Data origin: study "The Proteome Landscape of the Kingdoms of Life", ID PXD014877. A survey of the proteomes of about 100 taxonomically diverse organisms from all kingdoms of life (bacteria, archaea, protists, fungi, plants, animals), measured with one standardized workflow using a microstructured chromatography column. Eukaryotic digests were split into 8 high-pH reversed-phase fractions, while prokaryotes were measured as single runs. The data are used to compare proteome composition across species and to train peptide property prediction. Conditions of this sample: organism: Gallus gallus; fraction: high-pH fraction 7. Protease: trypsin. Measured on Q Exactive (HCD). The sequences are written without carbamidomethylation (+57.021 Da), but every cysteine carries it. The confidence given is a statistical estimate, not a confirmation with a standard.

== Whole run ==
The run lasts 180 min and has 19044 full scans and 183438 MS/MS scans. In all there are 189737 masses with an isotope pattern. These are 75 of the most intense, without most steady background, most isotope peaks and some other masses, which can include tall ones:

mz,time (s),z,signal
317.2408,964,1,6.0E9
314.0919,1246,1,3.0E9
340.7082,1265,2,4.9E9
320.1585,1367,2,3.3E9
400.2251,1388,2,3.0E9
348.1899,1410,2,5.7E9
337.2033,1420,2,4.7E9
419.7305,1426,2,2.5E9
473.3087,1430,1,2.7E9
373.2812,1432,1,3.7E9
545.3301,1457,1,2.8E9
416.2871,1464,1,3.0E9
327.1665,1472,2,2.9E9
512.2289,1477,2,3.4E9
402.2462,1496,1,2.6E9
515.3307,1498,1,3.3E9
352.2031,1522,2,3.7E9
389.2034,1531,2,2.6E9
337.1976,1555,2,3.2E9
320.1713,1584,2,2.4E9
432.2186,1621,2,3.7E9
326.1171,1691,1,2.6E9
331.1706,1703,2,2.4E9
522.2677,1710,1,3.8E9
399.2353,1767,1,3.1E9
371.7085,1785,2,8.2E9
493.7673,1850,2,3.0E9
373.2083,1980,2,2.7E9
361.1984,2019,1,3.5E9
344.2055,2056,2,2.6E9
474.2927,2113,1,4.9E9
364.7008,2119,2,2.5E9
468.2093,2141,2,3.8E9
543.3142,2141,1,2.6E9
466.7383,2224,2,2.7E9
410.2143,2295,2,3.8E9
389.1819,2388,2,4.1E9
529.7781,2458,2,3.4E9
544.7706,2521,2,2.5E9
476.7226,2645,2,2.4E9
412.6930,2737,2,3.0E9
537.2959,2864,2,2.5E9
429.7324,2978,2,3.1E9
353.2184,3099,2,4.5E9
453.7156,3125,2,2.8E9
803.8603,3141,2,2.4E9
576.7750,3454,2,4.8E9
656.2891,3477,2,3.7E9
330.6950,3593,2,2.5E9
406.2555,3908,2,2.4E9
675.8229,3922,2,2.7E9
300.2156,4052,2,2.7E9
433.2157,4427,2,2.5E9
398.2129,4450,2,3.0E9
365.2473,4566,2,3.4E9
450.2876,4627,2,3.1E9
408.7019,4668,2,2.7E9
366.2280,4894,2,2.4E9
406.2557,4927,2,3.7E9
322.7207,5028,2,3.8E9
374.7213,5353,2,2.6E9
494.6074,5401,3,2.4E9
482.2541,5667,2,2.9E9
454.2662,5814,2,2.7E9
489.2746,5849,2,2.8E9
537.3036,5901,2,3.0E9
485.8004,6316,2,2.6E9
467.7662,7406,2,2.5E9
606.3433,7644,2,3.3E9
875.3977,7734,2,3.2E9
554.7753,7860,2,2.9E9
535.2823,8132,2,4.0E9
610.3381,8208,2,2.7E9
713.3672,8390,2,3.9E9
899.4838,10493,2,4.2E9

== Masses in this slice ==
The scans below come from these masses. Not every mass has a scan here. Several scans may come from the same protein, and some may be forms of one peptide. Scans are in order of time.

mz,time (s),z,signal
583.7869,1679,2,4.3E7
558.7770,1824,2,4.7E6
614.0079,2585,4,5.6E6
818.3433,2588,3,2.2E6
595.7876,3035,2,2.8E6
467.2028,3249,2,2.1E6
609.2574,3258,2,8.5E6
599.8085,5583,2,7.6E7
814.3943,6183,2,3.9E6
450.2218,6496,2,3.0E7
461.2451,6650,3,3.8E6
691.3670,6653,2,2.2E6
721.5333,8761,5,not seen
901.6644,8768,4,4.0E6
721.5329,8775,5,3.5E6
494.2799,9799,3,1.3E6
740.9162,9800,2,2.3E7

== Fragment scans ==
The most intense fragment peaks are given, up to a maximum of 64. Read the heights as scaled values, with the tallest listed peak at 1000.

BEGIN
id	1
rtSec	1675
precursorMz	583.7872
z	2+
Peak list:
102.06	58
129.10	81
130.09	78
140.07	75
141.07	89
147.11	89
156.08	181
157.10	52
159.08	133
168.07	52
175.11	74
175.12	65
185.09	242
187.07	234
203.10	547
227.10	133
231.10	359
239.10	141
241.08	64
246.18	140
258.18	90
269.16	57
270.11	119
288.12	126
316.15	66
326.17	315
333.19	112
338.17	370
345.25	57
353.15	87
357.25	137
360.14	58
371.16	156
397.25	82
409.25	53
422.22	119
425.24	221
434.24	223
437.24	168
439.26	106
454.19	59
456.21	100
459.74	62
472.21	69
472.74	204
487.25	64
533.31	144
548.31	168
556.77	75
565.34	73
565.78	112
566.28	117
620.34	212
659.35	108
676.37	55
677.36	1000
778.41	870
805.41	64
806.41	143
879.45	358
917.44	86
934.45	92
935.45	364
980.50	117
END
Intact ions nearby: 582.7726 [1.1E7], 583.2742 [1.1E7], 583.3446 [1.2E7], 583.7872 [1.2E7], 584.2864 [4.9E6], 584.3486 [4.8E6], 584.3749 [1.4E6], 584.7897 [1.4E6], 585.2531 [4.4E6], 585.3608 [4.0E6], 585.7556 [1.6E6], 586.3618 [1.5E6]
Call: ADTTTGSVTGTR (near certain, 99%)
Peaks accounted for: y3 333.19, y4 434.24, y5 533.31, y6 620.34, y7 677.36, y8 778.41, y9 879.45, y10 980.50, b2 187.07, b3 288.12, y7-18 659.35, b3-18 270.11, b4-18 371.16, b5-18 472.21, a2 159.08

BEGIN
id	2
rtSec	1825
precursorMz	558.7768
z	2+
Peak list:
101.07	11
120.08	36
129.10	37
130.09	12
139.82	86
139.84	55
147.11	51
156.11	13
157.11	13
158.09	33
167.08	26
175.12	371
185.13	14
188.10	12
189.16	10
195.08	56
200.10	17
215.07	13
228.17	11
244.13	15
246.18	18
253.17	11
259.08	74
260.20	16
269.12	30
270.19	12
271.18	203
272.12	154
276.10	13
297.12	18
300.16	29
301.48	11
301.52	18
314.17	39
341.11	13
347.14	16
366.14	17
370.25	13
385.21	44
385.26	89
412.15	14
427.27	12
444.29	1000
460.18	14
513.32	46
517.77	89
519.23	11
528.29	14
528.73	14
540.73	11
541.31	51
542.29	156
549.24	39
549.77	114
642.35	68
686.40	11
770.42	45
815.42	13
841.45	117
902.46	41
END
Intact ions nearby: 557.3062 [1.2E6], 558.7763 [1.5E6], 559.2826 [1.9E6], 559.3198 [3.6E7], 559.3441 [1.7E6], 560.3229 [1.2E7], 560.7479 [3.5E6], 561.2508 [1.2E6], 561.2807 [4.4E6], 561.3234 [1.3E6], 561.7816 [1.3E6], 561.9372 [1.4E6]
Call: QM(+15.99)AQEQPLR (near certain, 99%)
Peaks accounted for: y1 175.12, y3 385.26, y4 513.32, y5 642.35, y6 770.42, y7 841.45, b2 276.10, b3 347.14, y1-18 157.11, y1-17 158.09, y2-18 270.19, y2-17 271.18, b2-17 259.08, a1 101.07, prec-18^2+ 549.77

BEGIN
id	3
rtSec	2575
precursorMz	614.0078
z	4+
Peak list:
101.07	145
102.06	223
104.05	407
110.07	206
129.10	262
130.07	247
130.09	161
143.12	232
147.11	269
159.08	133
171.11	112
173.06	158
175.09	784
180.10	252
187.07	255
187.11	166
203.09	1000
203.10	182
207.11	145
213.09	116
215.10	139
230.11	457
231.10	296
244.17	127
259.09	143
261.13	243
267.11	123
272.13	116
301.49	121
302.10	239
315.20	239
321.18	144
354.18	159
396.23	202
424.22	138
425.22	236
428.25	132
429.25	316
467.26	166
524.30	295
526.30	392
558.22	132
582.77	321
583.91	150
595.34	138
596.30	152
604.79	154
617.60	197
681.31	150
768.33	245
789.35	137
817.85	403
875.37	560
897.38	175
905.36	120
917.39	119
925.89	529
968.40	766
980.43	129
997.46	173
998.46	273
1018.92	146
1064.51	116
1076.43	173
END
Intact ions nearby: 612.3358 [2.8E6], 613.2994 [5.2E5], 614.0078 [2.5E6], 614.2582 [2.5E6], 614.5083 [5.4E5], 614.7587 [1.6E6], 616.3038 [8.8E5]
Call: MAVDGETN(+0.98)GSCEHGEAGSHPNPAK (very likely, 90%)
Peaks accounted for: y1 147.11, y3 315.20, y5 526.30, y11 1064.51, y15^2+ 789.35, y16^2+ 817.85, y17^2+ 875.37, y17^3+ 583.91, y18^2+ 925.89, y18^3+ 617.60, y20^2+ 1018.92, y21^2+ 1076.43, b2 203.09, y1-18 129.10, y1-17 130.09, y18-17^2+ 917.39, a2 175.09, int. VDG 272.13, int. DGE 302.10, Imm-E 102.06, Imm-M 104.05, Imm-H 110.07

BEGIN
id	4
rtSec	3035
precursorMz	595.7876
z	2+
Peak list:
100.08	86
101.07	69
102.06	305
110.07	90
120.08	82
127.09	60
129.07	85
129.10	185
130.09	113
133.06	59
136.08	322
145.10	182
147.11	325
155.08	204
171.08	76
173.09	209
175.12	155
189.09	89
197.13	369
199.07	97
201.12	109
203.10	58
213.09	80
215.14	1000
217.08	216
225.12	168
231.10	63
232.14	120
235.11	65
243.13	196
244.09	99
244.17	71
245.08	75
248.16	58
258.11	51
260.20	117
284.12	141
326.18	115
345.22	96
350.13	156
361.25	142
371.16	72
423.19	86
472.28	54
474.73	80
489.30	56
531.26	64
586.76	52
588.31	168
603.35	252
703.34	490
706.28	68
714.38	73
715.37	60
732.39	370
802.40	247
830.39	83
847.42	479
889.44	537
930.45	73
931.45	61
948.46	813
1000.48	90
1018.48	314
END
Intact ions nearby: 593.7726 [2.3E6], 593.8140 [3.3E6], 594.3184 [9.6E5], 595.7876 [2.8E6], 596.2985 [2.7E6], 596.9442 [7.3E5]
Call: ATESVDNELGR (near certain, 99%)
Peaks accounted for: y1 175.12, y2 232.14, y3 345.22, y5 588.31, y6 703.34, y7 802.40, y8 889.44, y9 1018.48, b2 173.09, y9-18 1000.48, b2-18 155.08, b3-18 284.12, b4-18 371.16, a2 145.10, Imm-E 102.06

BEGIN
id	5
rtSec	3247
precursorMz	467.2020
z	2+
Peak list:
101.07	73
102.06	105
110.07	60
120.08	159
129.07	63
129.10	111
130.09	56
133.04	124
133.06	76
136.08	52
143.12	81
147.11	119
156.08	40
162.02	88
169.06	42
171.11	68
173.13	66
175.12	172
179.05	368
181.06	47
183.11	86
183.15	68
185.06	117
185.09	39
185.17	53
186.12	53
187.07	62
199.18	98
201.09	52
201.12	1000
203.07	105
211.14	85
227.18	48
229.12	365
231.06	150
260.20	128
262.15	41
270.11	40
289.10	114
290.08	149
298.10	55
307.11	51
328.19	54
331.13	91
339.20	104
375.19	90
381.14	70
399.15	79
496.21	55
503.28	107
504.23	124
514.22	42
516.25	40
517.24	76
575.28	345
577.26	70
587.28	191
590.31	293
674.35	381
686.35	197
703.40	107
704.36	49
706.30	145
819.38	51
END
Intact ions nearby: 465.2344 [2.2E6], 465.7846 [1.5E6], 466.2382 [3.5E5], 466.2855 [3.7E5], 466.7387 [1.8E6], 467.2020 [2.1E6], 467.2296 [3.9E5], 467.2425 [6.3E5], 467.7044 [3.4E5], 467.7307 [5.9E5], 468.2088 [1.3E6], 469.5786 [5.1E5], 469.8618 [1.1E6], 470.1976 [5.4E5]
Call: EGETPLQC (very likely, 90%)
Peaks accounted for: y1 179.05, y2 307.11, y4 517.24, b2 187.07, b5 514.22, y2-18 289.10, y2-17 290.08, b2-18 169.06, b3-18 298.10, b4-18 399.15, b5-18 496.21, a1 102.06, Imm-Q 101.07, Imm-C(cam) 133.04

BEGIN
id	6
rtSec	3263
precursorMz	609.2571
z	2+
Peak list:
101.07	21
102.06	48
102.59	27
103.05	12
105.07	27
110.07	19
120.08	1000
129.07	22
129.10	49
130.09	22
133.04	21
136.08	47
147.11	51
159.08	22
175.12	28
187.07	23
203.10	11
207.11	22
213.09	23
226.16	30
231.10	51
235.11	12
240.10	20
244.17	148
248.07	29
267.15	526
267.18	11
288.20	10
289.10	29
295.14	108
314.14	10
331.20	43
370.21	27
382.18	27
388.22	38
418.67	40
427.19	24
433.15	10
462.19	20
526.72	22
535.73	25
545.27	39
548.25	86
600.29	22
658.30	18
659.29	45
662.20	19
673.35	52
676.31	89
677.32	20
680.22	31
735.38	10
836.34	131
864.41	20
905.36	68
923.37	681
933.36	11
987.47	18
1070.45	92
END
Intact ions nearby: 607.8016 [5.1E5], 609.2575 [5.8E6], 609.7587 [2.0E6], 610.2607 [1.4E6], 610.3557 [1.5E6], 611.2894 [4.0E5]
Call: FFSCQCGSPK (near certain, 99%)
Peaks accounted for: y1 147.11, y2 244.17, y3 331.20, y4 388.22, y5 548.25, y6 676.31, y7 836.34, y7^2+ 418.67, y8 923.37, y8^2+ 462.19, y9 1070.45, y9^2+ 535.73, b2 295.14, b3 382.18, y1-18 129.10, y1-17 130.09, y2-18 226.16, y4-18 370.21, y6-18 658.30, y6-17 659.29, y8-18 905.36, y9-18^2+ 526.72, a2 267.15, int. FS-28 207.11, int. FS 235.11, int. SC 248.07, int. CQ 289.10, int. QCGS 433.15, Imm-Q 101.07, Imm-F 120.08, Imm-C(cam) 133.04

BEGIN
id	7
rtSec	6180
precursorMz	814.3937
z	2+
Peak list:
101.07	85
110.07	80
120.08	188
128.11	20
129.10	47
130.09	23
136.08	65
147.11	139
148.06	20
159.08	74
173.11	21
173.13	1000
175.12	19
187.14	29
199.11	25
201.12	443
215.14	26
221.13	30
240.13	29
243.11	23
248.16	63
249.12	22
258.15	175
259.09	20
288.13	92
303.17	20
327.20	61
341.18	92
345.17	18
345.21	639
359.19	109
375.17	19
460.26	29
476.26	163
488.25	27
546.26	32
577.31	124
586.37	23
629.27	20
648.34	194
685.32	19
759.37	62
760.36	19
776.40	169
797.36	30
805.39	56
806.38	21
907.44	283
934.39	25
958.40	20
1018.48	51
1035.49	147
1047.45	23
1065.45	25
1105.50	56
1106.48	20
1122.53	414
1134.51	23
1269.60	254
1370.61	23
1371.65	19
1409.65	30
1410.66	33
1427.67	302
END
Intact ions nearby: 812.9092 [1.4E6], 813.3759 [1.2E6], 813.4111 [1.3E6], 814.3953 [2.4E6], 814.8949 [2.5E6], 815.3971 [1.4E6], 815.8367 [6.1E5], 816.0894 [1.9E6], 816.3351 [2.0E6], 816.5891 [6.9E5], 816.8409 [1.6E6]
Call: TVGTFSQMQATMPTK (near certain, 99%)
Peaks accounted for: y1 147.11, y2 248.16, y3 345.21, y4 476.26, y5 577.31, y6 648.34, y7 776.40, y8 907.44, y9 1035.49, y10 1122.53, y11 1269.60, y13 1427.67, b2 201.12, b3 258.15, b4 359.19, y1-18 129.10, y1-17 130.09, y3-18 327.20, y7-17 759.37, y9-17 1018.48, y10-17 1105.50, y13-18 1409.65, b3-18 240.13, b4-18 341.18, b5-18 488.25, a2 173.13, prec-18^2+ 805.39, int. GT 159.08, int. PT 199.11, int. TF-28 221.13, int. TF 249.12, Imm-Q 101.07, Imm-F 120.08

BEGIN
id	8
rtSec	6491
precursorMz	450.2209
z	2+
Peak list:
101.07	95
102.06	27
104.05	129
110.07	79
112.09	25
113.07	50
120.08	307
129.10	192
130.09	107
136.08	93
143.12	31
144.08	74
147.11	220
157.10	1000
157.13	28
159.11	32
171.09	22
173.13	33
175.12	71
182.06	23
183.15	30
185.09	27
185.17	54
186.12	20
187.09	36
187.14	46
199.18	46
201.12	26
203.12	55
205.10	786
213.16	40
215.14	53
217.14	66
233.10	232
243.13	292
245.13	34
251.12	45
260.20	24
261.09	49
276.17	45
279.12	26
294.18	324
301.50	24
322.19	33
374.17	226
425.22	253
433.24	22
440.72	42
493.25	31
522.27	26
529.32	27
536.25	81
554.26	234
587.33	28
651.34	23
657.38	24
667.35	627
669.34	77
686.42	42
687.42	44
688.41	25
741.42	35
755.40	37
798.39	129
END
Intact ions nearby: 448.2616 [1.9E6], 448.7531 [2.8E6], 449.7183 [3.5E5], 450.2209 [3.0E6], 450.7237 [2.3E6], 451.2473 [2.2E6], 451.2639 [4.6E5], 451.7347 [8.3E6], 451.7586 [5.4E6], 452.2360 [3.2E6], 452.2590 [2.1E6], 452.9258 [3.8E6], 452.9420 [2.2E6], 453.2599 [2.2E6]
Call: TMIEMFK (near certain, 99%)
Peaks accounted for: y1 147.11, y2 294.18, y3 425.22, y4 554.26, y5 667.35, y6 798.39, b2 233.10, y1-18 129.10, y1-17 130.09, y2-18 276.17, y4-18 536.25, a2 205.10, int. IE-28 215.14, int. MI-28 217.14, int. IE 243.13, int. MI 245.13, int. EM 261.09, int. MF 279.12, int. MIE 374.17, Imm-E 102.06, Imm-M 104.05, Imm-F 120.08

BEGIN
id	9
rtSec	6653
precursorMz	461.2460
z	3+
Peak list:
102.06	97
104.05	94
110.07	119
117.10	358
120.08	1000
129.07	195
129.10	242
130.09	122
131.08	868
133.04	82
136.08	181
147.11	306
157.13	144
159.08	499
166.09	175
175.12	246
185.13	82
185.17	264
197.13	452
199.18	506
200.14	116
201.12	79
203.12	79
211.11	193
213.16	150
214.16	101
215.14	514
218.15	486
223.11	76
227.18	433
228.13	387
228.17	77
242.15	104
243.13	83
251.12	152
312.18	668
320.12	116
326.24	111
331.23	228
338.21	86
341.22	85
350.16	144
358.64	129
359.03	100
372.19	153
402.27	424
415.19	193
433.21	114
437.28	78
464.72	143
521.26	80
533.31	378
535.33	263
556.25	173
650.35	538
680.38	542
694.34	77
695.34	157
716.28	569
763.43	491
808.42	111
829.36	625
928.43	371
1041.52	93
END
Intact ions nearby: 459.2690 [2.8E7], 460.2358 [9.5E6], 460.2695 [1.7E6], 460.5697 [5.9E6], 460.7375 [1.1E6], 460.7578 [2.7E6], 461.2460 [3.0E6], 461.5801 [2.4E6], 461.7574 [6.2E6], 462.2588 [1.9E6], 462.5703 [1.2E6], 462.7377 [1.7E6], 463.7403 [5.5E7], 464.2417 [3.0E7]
Call: VQLLVLCEDHR (near certain, 99%)
Peaks accounted for: y1 175.12, y2 312.18, y4 556.25, y5 716.28, y5^2+ 358.64, y6 829.36, y6^2+ 415.19, y7 928.43, y7^2+ 464.72, y8 1041.52, y8^2+ 521.26, b2 228.13, b3 341.22, b2-17 211.11, b4-17 437.28, a2 200.14, int. LLV 326.24, Imm-E 102.06, Imm-H 110.07, Imm-C(cam) 133.04

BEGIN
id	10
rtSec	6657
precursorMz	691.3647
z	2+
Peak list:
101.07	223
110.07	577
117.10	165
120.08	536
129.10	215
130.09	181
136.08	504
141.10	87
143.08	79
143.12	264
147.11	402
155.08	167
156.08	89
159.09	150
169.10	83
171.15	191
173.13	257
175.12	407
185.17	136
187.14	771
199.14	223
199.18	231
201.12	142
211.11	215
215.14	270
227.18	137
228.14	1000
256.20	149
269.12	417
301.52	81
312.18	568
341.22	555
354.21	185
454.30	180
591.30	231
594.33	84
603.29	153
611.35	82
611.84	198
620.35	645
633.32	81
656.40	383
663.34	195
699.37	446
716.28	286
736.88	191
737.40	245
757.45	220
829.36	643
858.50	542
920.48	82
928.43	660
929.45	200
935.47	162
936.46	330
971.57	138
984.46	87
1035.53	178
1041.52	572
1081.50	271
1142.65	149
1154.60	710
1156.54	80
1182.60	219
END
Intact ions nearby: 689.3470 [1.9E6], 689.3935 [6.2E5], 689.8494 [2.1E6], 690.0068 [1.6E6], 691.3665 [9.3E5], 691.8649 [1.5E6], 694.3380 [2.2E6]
The same neutral mass as scan 9, at another charge and at about the same time. The peaks in common include scan 9's b2, b3, y1, y2, y5, y6, y7 and y8.
Call: VQLLVLCEDHR (near certain, 99%)
Peaks accounted for: y1 175.12, y2 312.18, y5 716.28, y6 829.36, y7 928.43, y8 1041.52, y9 1154.60, b2 228.14, b3 341.22, b4 454.30, y10-17^2+ 633.32, b2-17 211.11, Imm-Q 101.07, Imm-H 110.07

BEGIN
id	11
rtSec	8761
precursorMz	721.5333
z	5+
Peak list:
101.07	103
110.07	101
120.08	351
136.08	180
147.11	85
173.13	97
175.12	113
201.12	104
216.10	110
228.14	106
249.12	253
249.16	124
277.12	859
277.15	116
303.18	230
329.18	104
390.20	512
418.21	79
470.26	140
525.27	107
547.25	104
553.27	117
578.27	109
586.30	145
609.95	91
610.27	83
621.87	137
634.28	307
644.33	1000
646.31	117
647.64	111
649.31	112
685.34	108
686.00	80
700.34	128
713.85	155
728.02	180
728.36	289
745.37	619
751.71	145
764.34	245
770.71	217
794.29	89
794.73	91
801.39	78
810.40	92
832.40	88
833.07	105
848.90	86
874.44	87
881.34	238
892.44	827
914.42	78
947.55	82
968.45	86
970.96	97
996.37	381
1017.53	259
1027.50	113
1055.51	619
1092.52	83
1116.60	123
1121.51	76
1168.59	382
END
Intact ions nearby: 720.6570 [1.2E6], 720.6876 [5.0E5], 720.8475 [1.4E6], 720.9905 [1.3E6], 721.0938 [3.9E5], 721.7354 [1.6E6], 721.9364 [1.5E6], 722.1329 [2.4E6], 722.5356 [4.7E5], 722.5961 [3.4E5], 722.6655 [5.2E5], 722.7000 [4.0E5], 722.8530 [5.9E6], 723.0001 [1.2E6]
Call: TPLHAAAESGHVDICHMLIQAGANIDSCSEDQR (near certain, 99%)
Peaks accounted for: y1 175.12, y2 303.18, y3 418.21, y4 547.25, y5 634.28, y7 881.34, y8 996.37, b12^2+ 586.30, b16^2+ 848.90, b17^2+ 914.42, b17^3+ 609.95, b18^2+ 970.96, b18^3+ 647.64, b19^2+ 1027.50, b19^3+ 685.34, b20^3+ 728.02, b21^3+ 751.71, b22^3+ 770.71, b24^3+ 832.40, Imm-Q 101.07, Imm-H 110.07, b20^3+ isotope 728.36

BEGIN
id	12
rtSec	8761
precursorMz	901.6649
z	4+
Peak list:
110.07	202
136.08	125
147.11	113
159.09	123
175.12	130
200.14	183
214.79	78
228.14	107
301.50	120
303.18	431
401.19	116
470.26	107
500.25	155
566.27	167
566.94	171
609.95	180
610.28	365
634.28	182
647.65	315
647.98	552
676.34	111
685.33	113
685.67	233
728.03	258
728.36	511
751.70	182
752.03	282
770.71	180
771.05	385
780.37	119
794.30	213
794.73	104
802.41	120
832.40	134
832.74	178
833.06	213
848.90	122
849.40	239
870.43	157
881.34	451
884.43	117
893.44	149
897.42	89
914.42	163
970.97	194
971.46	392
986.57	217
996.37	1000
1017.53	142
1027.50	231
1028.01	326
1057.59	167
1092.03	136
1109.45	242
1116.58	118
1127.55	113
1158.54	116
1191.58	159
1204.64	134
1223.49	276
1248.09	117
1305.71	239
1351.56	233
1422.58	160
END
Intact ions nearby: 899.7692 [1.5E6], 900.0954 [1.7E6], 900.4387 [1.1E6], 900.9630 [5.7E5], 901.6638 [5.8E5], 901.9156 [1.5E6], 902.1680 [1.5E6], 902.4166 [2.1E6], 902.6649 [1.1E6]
Same neutral mass as scan 11, in a different charge state and at about the same time. Shared peaks include scan 11's b21^3+, b22^3+, b24^3+, y1, y2, y5, y7 and y8.
Call: TPLHAAAESGHVDICHMLIQAGANIDSCSEDQR (near certain, 99%)
Peaks accounted for: y1 175.12, y2 303.18, y5 634.28, y6 794.30, y7 881.34, y8 996.37, y9 1109.45, y10 1223.49, y12 1351.56, y13 1422.58, b15^2+ 780.37, b16^2+ 848.90, b16^3+ 566.27, b17^2+ 914.42, b17^3+ 609.95, b18^2+ 970.97, b18^3+ 647.65, b19^2+ 1027.50, b19^3+ 685.33, b20^3+ 728.03, b21^3+ 751.70, b22^3+ 770.71, b24^2+ 1248.09, b24^3+ 832.40, y3-17 401.19, prec-17^4+ 897.42, int. NI-28 200.14, int. NI 228.14, Imm-H 110.07, b17^3+ isotope 610.28, b18^3+ isotope 647.98, b19^3+ isotope 685.67, b20^3+ isotope 728.36, b21^3+ isotope 752.03, b22^3+ isotope 771.05, b16^2+ isotope 849.40, b19^2+ isotope 1028.01

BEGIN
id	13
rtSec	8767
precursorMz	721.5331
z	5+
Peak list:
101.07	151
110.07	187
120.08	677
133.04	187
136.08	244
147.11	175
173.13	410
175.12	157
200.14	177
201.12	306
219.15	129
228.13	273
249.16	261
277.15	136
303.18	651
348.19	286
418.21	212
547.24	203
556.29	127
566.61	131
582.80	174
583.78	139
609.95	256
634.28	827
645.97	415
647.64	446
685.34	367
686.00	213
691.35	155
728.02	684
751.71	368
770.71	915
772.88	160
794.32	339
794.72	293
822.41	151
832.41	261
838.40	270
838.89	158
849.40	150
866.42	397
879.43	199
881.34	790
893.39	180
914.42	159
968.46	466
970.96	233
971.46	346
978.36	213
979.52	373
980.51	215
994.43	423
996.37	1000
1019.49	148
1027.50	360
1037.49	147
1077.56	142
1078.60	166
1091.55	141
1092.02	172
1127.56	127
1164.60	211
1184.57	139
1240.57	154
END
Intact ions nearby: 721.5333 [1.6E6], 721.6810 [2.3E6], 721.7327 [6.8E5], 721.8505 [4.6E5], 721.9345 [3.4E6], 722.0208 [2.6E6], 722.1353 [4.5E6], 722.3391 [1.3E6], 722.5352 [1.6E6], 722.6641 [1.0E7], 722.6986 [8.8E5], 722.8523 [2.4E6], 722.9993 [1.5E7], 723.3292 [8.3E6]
The same precursor as scan 11 and at about the same time. Recurring here: scan 11's b24^3+, y1, y2, y3, y4, y5, y7 and y8.
Call: TPLHAAAESGHVDICHMLIQAGANIDSCSEDQR (very likely, 90%)
Peaks accounted for: y1 175.12, y2 303.18, y3 418.21, y4 547.24, y5 634.28, y6 794.32, y7 881.34, y8 996.37, b17^2+ 914.42, b17^3+ 609.95, b18^2+ 970.96, b18^3+ 647.64, b19^2+ 1027.50, b19^3+ 685.34, b20^3+ 728.02, b21^3+ 751.71, b22^3+ 770.71, b24^3+ 832.41, y8-18 978.36, b14-18^2+ 691.35, int. NI-28 200.14, int. NI 228.13, Imm-Q 101.07, Imm-H 110.07, Imm-C(cam) 133.04, b18^2+ isotope 971.46

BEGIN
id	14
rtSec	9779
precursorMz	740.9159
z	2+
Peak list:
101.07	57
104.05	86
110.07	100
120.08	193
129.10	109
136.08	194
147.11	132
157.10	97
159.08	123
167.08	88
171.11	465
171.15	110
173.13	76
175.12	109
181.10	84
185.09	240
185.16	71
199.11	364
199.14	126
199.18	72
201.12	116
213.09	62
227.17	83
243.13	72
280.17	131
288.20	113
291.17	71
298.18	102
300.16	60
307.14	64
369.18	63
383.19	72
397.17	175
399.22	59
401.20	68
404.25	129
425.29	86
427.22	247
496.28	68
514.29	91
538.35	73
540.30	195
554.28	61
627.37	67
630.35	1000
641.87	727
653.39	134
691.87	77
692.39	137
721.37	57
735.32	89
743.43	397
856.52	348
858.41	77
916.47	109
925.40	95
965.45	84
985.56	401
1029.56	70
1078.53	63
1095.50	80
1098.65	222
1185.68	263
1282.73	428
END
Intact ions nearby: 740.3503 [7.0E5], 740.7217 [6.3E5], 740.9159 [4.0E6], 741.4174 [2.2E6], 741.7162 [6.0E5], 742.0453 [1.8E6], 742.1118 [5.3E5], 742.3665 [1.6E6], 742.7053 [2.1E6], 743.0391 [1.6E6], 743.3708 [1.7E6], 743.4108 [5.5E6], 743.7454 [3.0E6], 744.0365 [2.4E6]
Call: PTPSLELLPELGSK (near certain, 99%)
Peaks accounted for: y1 147.11, y3 291.17, y4 404.25, y6 630.35, y7 743.43, y8 856.52, y9 985.56, y10 1098.65, y11 1185.68, y12 1282.73, y12^2+ 641.87, y13^2+ 692.39, b2 199.11, b4 383.19, b5 496.28, y1-18 129.10, b2-18 181.10, a2 171.11, int. PS-28 157.10, int. PS-18 167.08, int. SL-28 173.13, int. PS 185.09, int. LL-28 199.18, int. SL 201.12, int. LL 227.17, int. LE 243.13, int. PSL-18 280.17, int. PSL 298.18, int. ELG 300.16, int. TPSL 399.22, int. PSLE 427.22, int. PSLEL 540.30

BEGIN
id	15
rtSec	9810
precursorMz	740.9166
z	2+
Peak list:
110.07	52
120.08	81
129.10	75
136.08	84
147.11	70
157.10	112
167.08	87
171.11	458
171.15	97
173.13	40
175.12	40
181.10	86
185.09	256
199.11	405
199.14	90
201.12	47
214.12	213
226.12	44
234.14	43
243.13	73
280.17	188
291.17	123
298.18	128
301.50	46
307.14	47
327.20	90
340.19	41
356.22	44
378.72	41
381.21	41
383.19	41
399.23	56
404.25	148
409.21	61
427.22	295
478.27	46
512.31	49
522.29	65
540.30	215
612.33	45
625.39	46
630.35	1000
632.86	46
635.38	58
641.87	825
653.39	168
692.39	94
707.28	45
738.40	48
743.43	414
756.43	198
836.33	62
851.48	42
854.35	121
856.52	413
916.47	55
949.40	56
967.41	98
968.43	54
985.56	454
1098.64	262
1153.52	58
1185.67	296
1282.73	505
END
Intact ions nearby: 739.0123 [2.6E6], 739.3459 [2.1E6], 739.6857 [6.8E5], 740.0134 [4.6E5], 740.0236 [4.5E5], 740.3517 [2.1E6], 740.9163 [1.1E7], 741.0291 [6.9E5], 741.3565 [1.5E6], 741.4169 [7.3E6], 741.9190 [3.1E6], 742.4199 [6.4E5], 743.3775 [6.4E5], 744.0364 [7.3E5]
The same precursor as scan 14. Recurring here: that scan's y7, y8, y9, y10, y11, y12, y12^2+ and y13^2+.
Call: PTPSLELLPELGSK (near certain, 99%)
Peaks accounted for: y1 147.11, y2 234.14, y3 291.17, y4 404.25, y6 630.35, y7 743.43, y8 856.52, y9 985.56, y10 1098.64, y11 1185.67, y12 1282.73, y12^2+ 641.87, y13^2+ 692.39, b2 199.11, b4 383.19, b7 738.40, b8 851.48, y1-18 129.10, y6-18 612.33, y12-18^2+ 632.86, b2-18 181.10, b5-18 478.27, a2 171.11, int. PS-28 157.10, int. PS-18 167.08, int. SL-28 173.13, int. PS 185.09, int. SL 201.12, int. LE 243.13, int. PSL-18 280.17, int. PSL 298.18, int. LPE 340.19, int. LEL 356.22, int. TPSL 399.23, int. PSLE 427.22, int. PSLEL 540.30, int. PSLELL 653.39

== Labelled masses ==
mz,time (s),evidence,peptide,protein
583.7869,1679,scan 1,ADTTTGSVTGTR,EHMT1
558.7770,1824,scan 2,QM(+15.99)AQEQPLR,EHMT1
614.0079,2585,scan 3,MAVDGETN(+0.98)GSCEHGEAGSHPNPAK,EHMT1
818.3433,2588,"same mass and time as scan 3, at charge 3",MAVDGETN(+0.98)GSCEHGEAGSHPNPAK,EHMT1
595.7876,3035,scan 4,ATESVDNELGR,EHMT1
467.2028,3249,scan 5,EGETPLQC,EHMT1
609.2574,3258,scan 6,FFSCQCGSPK,EHMT1
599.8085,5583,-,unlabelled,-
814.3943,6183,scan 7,TVGTFSQMQATMPTK,EHMT1
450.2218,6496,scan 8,TMIEMFK,EHMT1
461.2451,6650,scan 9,VQLLVLCEDHR,EHMT1
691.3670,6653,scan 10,VQLLVLCEDHR,EHMT1
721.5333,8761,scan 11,TPLHAAAESGHVDICHMLIQAGANIDSCSEDQR,EHMT1
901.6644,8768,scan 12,TPLHAAAESGHVDICHMLIQAGANIDSCSEDQR,EHMT1
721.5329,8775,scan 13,TPLHAAAESGHVDICHMLIQAGANIDSCSEDQR,EHMT1
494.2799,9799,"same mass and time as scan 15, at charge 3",PTPSLELLPELGSK,EHMT1
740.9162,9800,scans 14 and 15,PTPSLELLPELGSK,EHMT1

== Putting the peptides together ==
- Scans 1, 2, 3, 4, 5, 6, 7, 8, 9, 10, 11, 12, 13, 14 and 15: 11 peptides of [histone H3]-lysine(9) N-methyltransferase (EHMT1, A0A3Q2U3H4). These scans cover residues 71-94, 153-161, 186-200, 232-245, 339-345, 571-581, 598-608, 696-707, 801-833, 997-1004 and 1279-1288 of its 1325 residues.